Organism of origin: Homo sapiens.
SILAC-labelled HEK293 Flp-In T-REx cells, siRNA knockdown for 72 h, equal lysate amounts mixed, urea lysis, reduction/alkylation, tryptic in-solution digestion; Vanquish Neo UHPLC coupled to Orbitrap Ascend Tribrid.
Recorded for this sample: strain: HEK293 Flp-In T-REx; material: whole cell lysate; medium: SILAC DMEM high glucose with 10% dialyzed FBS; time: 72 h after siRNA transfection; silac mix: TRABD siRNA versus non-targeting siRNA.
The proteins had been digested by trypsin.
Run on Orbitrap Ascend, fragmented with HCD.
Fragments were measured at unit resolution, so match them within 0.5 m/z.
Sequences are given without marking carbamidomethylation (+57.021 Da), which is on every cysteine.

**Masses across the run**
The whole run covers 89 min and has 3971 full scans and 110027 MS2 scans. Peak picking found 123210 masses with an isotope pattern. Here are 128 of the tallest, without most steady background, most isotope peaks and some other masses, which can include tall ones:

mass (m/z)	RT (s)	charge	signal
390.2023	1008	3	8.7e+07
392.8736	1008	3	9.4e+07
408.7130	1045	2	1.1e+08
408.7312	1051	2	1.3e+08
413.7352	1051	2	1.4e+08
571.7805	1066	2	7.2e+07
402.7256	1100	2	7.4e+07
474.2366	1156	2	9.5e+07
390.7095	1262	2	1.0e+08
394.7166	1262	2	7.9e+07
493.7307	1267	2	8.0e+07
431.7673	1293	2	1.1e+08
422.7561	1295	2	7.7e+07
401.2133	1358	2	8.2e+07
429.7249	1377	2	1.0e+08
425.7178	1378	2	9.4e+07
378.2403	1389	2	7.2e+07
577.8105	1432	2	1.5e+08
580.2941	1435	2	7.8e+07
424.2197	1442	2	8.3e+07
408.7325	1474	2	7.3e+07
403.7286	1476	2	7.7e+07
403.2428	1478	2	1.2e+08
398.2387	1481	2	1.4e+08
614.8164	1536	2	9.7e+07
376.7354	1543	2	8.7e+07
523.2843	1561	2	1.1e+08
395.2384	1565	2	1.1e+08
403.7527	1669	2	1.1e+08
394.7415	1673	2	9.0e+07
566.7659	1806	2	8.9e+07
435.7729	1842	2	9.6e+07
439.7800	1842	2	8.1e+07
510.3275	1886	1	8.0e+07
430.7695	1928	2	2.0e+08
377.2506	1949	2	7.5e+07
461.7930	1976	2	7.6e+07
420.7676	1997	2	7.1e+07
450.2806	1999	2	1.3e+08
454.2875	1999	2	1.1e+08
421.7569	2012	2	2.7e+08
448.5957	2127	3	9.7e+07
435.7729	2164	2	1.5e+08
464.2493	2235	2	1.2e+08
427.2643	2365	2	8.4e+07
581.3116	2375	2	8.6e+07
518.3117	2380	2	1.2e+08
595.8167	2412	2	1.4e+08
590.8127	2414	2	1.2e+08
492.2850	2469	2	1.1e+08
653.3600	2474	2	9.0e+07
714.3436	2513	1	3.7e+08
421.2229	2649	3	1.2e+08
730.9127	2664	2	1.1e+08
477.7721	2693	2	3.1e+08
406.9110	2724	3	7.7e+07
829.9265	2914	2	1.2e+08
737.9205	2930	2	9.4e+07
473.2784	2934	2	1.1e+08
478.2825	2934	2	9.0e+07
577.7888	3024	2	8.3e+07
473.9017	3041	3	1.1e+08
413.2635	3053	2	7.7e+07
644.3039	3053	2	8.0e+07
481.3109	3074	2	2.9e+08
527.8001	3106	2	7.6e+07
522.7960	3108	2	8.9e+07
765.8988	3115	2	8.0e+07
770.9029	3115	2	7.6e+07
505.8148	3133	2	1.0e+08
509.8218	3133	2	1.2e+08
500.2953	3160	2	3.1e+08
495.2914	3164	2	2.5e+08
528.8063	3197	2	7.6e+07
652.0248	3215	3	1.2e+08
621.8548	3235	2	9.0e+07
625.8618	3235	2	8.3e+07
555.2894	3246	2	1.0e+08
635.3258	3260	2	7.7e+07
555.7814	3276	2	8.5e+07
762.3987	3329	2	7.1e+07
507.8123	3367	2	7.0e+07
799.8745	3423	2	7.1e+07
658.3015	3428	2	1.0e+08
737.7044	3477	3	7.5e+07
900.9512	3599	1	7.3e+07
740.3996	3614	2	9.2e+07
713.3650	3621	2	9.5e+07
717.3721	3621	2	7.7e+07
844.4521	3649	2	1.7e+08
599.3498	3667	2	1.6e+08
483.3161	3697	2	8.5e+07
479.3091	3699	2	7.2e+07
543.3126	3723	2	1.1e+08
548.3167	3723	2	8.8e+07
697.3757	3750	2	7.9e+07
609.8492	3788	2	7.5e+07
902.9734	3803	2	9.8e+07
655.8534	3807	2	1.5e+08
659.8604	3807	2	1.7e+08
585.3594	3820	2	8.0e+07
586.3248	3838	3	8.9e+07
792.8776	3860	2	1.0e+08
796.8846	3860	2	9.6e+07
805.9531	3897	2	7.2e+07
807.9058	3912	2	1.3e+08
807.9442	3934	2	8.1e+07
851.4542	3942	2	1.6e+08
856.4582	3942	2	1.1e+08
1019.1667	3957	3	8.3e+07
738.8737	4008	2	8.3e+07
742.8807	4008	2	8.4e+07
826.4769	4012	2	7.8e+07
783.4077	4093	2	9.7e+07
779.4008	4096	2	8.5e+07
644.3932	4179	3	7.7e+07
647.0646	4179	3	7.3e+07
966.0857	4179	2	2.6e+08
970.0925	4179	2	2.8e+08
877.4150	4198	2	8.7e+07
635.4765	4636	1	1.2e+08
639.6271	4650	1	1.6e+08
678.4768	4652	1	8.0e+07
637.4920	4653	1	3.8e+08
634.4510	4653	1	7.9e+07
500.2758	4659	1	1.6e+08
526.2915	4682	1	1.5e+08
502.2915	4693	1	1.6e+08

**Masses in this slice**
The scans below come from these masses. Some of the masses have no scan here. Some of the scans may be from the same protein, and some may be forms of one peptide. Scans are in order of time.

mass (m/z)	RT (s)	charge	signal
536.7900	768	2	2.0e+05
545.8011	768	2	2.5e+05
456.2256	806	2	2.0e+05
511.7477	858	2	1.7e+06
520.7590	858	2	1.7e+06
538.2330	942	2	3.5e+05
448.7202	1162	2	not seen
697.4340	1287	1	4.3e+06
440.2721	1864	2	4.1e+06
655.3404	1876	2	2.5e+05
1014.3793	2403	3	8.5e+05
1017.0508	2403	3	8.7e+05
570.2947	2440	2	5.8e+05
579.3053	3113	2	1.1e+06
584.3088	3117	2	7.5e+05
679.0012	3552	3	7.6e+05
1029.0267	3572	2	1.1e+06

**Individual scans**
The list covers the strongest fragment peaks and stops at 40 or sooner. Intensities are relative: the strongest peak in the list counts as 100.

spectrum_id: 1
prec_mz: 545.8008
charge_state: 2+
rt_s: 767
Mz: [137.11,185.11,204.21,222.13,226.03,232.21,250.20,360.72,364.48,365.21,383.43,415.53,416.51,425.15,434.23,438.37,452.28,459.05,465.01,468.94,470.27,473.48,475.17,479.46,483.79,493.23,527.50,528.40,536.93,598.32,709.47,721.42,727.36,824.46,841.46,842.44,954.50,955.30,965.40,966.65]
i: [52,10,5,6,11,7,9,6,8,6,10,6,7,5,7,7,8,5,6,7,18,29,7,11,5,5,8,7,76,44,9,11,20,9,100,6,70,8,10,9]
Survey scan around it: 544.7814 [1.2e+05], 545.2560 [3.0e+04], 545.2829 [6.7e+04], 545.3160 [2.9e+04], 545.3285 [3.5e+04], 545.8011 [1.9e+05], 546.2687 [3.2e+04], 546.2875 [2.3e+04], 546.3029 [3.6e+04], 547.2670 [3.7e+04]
Rank 1: K(+8)LNEQSPTR(+10) [99%]
From: Vesicle-trafficking protein SEC22b (SEC22B, O75396)
Assigned peaks: 185.11 y1, 383.43 y3, 470.27 y4, 598.32 y5, 727.36 y6, 364.48 y6++, 841.46 y7, 954.50 y8, 250.20 b2, 493.23 b4, 365.21 y3-H2O, 452.28 y4-H2O, 824.46 y7-NH3, 232.21 b2-H2O, 475.17 b4-H2O, 222.13 a2, 536.93 parent-H2O++, 842.44 y7 M+1

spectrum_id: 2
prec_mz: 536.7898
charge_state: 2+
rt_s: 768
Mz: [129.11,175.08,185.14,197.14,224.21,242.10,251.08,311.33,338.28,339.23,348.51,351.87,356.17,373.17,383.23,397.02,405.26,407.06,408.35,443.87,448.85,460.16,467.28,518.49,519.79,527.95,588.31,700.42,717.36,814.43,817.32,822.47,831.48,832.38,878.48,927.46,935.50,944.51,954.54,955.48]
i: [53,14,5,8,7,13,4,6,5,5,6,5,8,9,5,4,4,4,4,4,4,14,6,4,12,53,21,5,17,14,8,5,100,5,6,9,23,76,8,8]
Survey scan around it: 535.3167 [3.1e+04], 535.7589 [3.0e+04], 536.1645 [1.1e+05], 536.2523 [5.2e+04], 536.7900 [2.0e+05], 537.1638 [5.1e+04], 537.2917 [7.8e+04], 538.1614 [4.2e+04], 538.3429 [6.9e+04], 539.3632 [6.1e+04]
Rank 1: KLNEQSPTR [99%]
From: Vesicle-trafficking protein SEC22b (SEC22B, O75396)
Assigned peaks: 175.08 y1, 373.17 y3, 460.16 y4, 588.31 y5, 717.36 y6, 831.48 y7, 944.51 y8, 242.10 b2, 700.42 b6, 814.43 y7-NH3, 927.46 y8-NH3, 224.21 b2-H2O, 338.28 b3-H2O, 467.28 b4-H2O, 527.95 parent-H2O++, 832.38 y7 M+1

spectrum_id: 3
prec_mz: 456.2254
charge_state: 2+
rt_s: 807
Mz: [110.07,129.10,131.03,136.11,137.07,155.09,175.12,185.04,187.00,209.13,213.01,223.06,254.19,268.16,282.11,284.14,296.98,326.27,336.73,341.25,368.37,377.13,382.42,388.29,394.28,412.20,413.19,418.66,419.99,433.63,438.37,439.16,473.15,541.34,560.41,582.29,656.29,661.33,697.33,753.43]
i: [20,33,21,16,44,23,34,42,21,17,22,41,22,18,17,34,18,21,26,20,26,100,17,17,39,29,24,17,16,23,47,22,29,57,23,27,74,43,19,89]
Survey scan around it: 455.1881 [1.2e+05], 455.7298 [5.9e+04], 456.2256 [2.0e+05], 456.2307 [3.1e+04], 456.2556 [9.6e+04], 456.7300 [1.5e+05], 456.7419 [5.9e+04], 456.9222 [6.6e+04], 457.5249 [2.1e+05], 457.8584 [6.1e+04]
Rank 1: SAPDQEVR(+10) [99%]
From: ADP-ribosylation factor-like protein 3 (ARL3, P36405)
Assigned peaks: 185.04 y1, 284.14 y2, 413.19 y3, 541.34 y4, 656.29 y5, 753.43 y6, 377.13 y6++, 131.03 a2

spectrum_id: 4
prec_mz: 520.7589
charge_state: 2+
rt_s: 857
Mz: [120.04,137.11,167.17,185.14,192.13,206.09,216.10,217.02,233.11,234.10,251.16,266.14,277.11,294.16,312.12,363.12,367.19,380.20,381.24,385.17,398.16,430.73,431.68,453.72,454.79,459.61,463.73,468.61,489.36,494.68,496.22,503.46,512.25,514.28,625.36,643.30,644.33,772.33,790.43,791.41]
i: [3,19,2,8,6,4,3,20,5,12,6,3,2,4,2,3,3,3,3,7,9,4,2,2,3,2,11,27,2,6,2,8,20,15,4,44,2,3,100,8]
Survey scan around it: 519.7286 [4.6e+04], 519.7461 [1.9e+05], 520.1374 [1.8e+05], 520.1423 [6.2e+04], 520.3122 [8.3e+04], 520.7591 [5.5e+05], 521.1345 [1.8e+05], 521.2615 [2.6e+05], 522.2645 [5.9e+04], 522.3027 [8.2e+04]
Rank 1: NK(+8)FEEAER(+10) [99%]
From: Glucosidase 2 subunit beta (PRKCSH, P14314)
Assigned peaks: 185.14 y1, 385.17 y3, 514.28 y4, 643.30 y5, 790.43 y6, 463.73 y7++, 251.16 b2, 398.16 b3, 167.17 y1-H2O, 367.19 y3-H2O, 496.22 y4-H2O, 625.36 y5-H2O, 772.33 y6-H2O, 454.79 y7-H2O++, 233.11 b2-H2O, 234.10 b2-NH3, 380.20 b3-H2O, 381.24 b3-NH3, 120.04 imm. F, 644.33 y5 M+1, 791.41 y6 M+1

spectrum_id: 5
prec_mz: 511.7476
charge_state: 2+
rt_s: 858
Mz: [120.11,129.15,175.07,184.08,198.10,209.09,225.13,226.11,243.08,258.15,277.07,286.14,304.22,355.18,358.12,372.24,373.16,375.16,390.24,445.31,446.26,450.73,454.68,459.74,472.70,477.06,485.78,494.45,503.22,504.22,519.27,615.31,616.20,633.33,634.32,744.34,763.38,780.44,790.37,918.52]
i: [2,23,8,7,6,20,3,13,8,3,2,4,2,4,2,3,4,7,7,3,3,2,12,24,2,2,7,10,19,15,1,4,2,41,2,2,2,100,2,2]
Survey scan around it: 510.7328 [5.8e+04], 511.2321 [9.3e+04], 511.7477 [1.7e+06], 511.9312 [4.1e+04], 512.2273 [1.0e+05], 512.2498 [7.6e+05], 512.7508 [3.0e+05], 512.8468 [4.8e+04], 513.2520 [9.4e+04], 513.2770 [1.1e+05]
Rank 1: NKFEEAER [99%]
From: Glucosidase 2 subunit beta (PRKCSH, P14314)
Assigned peaks: 175.07 y1, 304.22 y2, 375.16 y3, 504.22 y4, 633.33 y5, 780.44 y6, 454.68 y7++, 243.08 b2, 390.24 b3, 519.27 b4, 286.14 y2-H2O, 615.31 y5-H2O, 225.13 b2-H2O, 226.11 b2-NH3, 372.24 b3-H2O, 373.16 b3-NH3, 120.11 imm. F, 634.32 y5 M+1

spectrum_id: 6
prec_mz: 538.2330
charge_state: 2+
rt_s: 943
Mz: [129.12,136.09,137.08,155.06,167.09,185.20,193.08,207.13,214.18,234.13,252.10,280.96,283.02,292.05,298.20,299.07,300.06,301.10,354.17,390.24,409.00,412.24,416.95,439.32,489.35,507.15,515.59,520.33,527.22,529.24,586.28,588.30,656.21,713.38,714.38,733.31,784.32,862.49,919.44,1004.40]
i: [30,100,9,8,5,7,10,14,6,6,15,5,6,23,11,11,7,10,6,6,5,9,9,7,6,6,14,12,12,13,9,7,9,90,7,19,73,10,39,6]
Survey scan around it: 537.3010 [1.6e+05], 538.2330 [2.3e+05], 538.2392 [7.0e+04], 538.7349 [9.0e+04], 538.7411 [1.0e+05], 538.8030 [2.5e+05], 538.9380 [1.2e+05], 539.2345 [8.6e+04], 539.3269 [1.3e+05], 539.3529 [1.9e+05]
Rank 1: AGYAGEDCPK(+8) [99%]
From: Actin-like protein 6A (ACTL6A, O96019) (or a close relative)
Assigned peaks: 155.06 y1, 252.10 y2, 412.24 y3, 527.22 y4, 656.21 y5, 713.38 y6, 784.32 y7, 1004.40 y9, 129.12 b2, 292.05 b3, 234.13 y2-H2O, 529.24 parent-H2O++, 136.09 imm. Y, 714.38 y6 M+1

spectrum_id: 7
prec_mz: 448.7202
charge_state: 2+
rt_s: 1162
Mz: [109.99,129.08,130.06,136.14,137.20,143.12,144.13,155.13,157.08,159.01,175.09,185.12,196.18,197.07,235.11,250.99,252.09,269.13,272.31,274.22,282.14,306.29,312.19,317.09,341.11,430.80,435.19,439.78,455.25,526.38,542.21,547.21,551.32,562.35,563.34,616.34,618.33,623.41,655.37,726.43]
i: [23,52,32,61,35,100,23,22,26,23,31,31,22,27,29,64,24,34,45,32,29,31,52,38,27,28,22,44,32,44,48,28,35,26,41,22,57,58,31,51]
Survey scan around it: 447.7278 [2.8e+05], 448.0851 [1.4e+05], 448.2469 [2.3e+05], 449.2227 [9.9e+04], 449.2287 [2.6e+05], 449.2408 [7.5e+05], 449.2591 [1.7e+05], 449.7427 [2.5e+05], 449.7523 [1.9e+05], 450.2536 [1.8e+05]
Rank 1: EGSPANWK(+8) [99%]
From: Actin-like protein 6A (ACTL6A, O96019)
Assigned peaks: 155.13 y1, 341.11 y2, 455.25 y3, 526.38 y4, 623.41 y5, 312.19 y5++, 274.22 b3, 439.78 parent-H2O++

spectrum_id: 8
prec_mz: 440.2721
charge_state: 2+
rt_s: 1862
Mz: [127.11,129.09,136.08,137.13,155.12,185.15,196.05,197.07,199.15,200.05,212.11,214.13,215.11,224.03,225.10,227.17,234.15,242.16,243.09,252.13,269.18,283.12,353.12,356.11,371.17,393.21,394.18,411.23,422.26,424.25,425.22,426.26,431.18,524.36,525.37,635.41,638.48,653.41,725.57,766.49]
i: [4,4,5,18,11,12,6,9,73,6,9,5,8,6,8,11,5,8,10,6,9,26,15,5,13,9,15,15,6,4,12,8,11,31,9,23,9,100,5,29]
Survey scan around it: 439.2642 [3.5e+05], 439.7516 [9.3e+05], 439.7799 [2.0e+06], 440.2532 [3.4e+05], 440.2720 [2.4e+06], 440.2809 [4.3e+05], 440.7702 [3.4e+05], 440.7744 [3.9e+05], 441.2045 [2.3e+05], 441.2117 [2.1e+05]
Rank 1: LIELQAGK(+8) [99%]
From: Glucosidase 2 subunit beta (PRKCSH, P14314)
Assigned peaks: 155.12 y1, 212.11 y2, 283.12 y3, 411.23 y4, 524.36 y5, 653.41 y6, 766.49 y7, 227.17 b2, 356.11 b3, 725.57 b7, 137.13 y1-H2O, 393.21 y4-H2O, 394.18 y4-NH3, 635.41 y6-H2O, 199.15 a2, 431.18 parent-H2O++, 525.37 y5 M+1

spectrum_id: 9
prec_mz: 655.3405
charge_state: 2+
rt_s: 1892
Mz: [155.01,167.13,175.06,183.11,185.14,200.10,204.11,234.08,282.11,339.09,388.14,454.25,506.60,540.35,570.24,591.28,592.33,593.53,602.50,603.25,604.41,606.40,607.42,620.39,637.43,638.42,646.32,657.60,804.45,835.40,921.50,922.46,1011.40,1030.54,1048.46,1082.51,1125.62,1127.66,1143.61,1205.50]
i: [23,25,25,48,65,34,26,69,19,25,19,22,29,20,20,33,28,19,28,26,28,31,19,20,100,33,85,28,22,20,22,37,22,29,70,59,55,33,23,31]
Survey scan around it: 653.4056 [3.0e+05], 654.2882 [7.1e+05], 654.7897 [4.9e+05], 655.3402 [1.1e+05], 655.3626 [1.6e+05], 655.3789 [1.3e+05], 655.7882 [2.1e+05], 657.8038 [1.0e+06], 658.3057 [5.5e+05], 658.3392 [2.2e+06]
Rank 1: R(+10)LPENLYNDR(+10) [99%]
From: Cytochrome b-c1 complex subunit 7 (UQCRB, P14927)
Assigned peaks: 185.14 y1, 804.45 y6, 1030.54 y8, 1143.61 y9, 620.39 b5, 1125.62 b9, 167.13 y1-H2O, 282.11 y2-H2O, 602.50 b5-H2O, 603.25 b5-NH3, 646.32 parent-H2O++

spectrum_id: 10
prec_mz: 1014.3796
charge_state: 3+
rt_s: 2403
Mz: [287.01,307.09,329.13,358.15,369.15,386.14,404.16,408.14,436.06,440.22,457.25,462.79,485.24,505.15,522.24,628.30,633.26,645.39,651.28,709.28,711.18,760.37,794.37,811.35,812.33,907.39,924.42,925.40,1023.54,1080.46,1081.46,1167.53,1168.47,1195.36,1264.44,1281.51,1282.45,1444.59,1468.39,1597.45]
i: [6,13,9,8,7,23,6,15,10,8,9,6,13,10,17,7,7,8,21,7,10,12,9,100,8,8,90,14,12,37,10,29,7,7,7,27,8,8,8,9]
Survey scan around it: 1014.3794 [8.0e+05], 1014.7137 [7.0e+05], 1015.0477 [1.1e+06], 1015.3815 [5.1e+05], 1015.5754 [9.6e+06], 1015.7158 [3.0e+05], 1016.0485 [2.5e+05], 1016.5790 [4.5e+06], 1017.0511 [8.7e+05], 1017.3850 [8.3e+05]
Rank 1: VNDGVCDCCDGTDEYNSGVICENTCK [99%]
From: Glucosidase 2 subunit beta (PRKCSH, P14314)
Assigned peaks: 307.09 y2, 408.14 y3, 522.24 y4, 651.28 y5, 811.35 y6, 924.42 y7, 462.79 y7++, 1023.54 y8, 1080.46 y9, 1167.53 y10, 1281.51 y11, 1444.59 y12, 329.13 b3, 386.14 b4, 485.24 b5, 645.39 b6, 760.37 b7, 1195.36 b10, 1468.39 b13, 1597.45 b14, 505.15 y4-NH3, 633.26 y5-H2O, 794.37 y6-NH3, 907.39 y7-NH3, 1264.44 y11-NH3, 369.15 b4-NH3, 628.30 b6-NH3, 358.15 a4, 457.25 a5, 812.33 y6 M+1, 925.40 y7 M+1, 1081.46 y9 M+1, 1168.47 y10 M+1, 1282.45 y11 M+1

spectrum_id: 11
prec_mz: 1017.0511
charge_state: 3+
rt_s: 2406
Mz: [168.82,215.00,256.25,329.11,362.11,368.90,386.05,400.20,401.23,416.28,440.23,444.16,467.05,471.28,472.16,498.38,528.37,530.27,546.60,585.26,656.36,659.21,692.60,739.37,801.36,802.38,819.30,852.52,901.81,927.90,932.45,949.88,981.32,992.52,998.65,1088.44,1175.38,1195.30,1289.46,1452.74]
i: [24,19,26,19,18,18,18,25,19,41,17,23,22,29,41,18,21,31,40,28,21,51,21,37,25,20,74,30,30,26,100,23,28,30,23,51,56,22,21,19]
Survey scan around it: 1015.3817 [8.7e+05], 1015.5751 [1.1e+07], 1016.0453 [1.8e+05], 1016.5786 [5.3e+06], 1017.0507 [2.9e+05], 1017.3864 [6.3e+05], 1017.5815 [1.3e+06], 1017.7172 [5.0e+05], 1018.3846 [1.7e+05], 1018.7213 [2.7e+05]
Against scan 10, the neutral mass is about 8.01 Da heavier. The peaks in common include that scan's b3, b4 and b10. Moved by the same mass: scan 10's y3 to 416.28, y4 to 530.27, y5 to 659.21, y6 to 819.30, y7 to 932.45.
Rank 1: VNDGVCDCCDGTDEYNSGVICENTCK(+8) [90%]
From: Glucosidase 2 subunit beta (PRKCSH, P14314)
Assigned peaks: 416.28 y3, 530.27 y4, 659.21 y5, 819.30 y6, 932.45 y7, 1088.44 y9, 1175.38 y10, 1289.46 y11, 1452.74 y12, 927.90 y16++, 329.11 b3, 386.05 b4, 1195.30 b10, 981.32 b17++, 801.36 y6-H2O, 467.05 y7++ or b5-H2O

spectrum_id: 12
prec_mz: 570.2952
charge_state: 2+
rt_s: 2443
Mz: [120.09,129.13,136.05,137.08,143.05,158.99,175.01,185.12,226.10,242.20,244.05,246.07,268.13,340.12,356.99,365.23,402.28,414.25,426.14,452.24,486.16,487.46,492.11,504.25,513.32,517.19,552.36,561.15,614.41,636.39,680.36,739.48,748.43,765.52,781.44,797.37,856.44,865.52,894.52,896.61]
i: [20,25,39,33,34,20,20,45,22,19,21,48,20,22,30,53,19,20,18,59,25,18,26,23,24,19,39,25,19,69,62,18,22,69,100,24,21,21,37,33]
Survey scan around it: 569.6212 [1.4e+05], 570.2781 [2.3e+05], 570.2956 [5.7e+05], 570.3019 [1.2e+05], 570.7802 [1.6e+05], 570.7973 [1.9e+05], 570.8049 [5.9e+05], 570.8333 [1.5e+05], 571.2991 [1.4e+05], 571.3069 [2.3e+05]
Rank 1: ENMEAISPLK(+8) [99%]
From: Actin-like protein 6A (ACTL6A, O96019)
Assigned peaks: 268.13 y2, 365.23 y3, 452.24 y4, 636.39 y6, 765.52 y7, 896.61 y8, 244.05 b2, 504.25 b4, 748.43 y7-NH3, 226.10 b2-H2O, 356.99 b3-H2O, 486.16 b4-H2O, 561.15 parent-H2O++

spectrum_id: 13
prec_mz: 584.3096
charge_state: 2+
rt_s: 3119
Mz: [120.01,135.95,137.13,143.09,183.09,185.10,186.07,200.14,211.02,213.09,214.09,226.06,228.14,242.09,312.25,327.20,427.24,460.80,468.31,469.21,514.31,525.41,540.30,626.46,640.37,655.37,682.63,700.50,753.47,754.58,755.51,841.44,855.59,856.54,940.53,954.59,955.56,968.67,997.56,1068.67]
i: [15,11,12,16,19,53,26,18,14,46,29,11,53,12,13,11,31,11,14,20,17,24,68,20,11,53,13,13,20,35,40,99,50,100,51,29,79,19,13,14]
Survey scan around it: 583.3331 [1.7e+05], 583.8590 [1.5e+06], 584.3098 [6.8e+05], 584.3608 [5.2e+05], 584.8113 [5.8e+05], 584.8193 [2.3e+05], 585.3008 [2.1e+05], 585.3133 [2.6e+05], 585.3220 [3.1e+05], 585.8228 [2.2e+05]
Rank 1: LNVWDIGGQR(+10) [99%]
From: ADP-ribosylation factor-like protein 3 (ARL3, P36405)
Assigned peaks: 185.10 y1, 427.24 y4, 540.30 y5, 655.37 y6, 841.44 y7, 940.53 y8, 228.14 b2, 327.20 b3, 855.59 b8, 211.02 b2-NH3, 200.14 a2

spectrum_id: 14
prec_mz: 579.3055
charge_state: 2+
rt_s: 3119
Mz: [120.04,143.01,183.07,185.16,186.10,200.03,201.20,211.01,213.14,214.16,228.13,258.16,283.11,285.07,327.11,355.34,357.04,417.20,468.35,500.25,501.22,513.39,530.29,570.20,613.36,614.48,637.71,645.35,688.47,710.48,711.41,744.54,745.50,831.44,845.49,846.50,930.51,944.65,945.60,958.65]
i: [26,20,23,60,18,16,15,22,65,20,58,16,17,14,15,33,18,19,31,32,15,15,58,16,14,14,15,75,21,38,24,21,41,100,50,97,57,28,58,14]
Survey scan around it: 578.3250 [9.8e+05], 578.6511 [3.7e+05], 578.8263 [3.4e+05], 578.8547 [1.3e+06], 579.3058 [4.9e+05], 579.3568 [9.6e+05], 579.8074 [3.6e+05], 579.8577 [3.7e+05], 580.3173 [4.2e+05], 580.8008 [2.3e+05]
Relative to scan 13, this peptide measures about 10.01 Da lighter. The peaks in common include scan 13's b2 and b3. Moved by the same mass: scan 13's y4 to 417.20, y5 to 530.29, y6 to 645.35, y7 to 831.44, y8 to 930.51.
Rank 1: LNVWDIGGQR [99%]
From: ADP-ribosylation factor-like protein 3 (ARL3, P36405)
Assigned peaks: 417.20 y4, 530.29 y5, 645.35 y6, 831.44 y7, 930.51 y8, 228.13 b2, 327.11 b3, 513.39 b4, 285.07 y2-H2O, 211.01 b2-NH3, 570.20 parent-H2O++

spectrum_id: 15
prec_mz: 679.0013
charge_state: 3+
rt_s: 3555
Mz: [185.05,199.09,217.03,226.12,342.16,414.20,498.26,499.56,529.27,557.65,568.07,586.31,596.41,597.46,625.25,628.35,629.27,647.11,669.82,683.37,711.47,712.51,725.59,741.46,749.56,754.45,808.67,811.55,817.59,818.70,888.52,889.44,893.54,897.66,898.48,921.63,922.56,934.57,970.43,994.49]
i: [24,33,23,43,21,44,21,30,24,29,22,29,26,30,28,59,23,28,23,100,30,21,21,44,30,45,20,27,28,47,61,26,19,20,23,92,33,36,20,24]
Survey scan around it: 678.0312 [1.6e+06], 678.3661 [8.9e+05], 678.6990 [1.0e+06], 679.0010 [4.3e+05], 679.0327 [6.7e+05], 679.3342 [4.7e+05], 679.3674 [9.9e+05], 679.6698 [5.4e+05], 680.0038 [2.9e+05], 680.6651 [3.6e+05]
Rank 1: SEASLHPVLMSEAPWNTR(+10) [99%]
From: Actin-like protein 6A (ACTL6A, O96019)
Assigned peaks: 185.05 y1, 586.31 y4, 683.37 y5, 342.16 y5++, 754.45 y6, 970.43 y8, 217.03 b2, 625.25 b6, 934.57 b9, 725.59 b14++, 818.70 b15++, 199.09 b2-H2O

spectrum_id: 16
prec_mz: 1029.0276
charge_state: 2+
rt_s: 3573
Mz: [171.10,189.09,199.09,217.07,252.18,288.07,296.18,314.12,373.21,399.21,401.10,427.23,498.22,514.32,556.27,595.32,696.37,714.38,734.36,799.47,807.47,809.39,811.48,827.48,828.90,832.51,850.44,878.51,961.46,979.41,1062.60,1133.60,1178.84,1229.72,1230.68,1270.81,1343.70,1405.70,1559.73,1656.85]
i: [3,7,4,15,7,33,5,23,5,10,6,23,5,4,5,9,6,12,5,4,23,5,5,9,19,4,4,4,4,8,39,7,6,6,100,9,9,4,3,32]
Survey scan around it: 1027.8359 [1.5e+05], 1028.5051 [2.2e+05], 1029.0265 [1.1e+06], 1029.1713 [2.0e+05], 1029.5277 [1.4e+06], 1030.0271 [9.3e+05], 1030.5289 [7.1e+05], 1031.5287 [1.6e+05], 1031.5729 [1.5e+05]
Rank 1: SEALPTDLPAPSAPDLTEPK(+8) [99%]
From: Glucosidase 2 subunit beta (PRKCSH, P14314)
Assigned peaks: 252.18 y2, 595.32 y5, 807.47 y7, 878.51 y8, 1062.60 y10, 1133.60 y11, 1230.68 y12, 1343.70 y13, 1559.73 y15, 1656.85 y16, 828.90 y16++, 217.07 b2, 288.07 b3, 401.10 b4, 498.22 b5, 714.38 b7, 827.48 b8, 199.09 b2-H2O, 696.37 b7-H2O, 809.39 b8-H2O, 189.09 a2, 373.21 a4, 799.47 a8

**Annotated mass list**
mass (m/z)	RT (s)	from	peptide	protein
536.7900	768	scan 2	KLNEQSPTR	SEC22B
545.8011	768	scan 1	K(+8)LNEQSPTR(+10)	SEC22B
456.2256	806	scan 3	SAPDQEVR(+10)	ARL3
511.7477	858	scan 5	NKFEEAER	PRKCSH
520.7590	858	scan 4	NK(+8)FEEAER(+10)	PRKCSH
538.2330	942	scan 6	AGYAGEDCPK(+8)	ACTL6A (or a close relative)
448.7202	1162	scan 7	EGSPANWK(+8)	ACTL6A
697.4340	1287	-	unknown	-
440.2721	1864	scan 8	LIELQAGK(+8)	PRKCSH
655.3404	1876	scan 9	R(+10)LPENLYNDR(+10)	UQCRB
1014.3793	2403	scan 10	VNDGVCDCCDGTDEYNSGVICENTCK	PRKCSH
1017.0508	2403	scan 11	VNDGVCDCCDGTDEYNSGVICENTCK(+8)	PRKCSH
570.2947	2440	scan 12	ENMEAISPLK(+8)	ACTL6A
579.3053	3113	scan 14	LNVWDIGGQR	ARL3
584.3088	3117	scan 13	LNVWDIGGQR(+10)	ARL3
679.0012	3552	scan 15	SEASLHPVLMSEAPWNTR(+10)	ACTL6A
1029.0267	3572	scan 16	SEALPTDLPAPSAPDLTEPK(+8)	PRKCSH

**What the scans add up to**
- Scans 3, 13 and 14: 2 peptides of ADP-ribosylation factor-like protein 3 (ARL3, P36405). These scans cover residues 12-19 and 63-72 of its 182 residues.
- Scans 4, 5, 8, 10, 11 and 16: 4 peptides of Glucosidase 2 subunit beta (PRKCSH, P14314). These scans cover residues 92-117, 159-166, 282-301 and 375-382 of its 528 residues.
- Scans 6, 7, 12 and 15: 4 peptides of Actin-like protein 6A (ACTL6A, O96019). These scans cover residues 25-34, 80-89, 113-130 and 231-238 of its 429 residues. 1 of the peptides could also come from a close relative.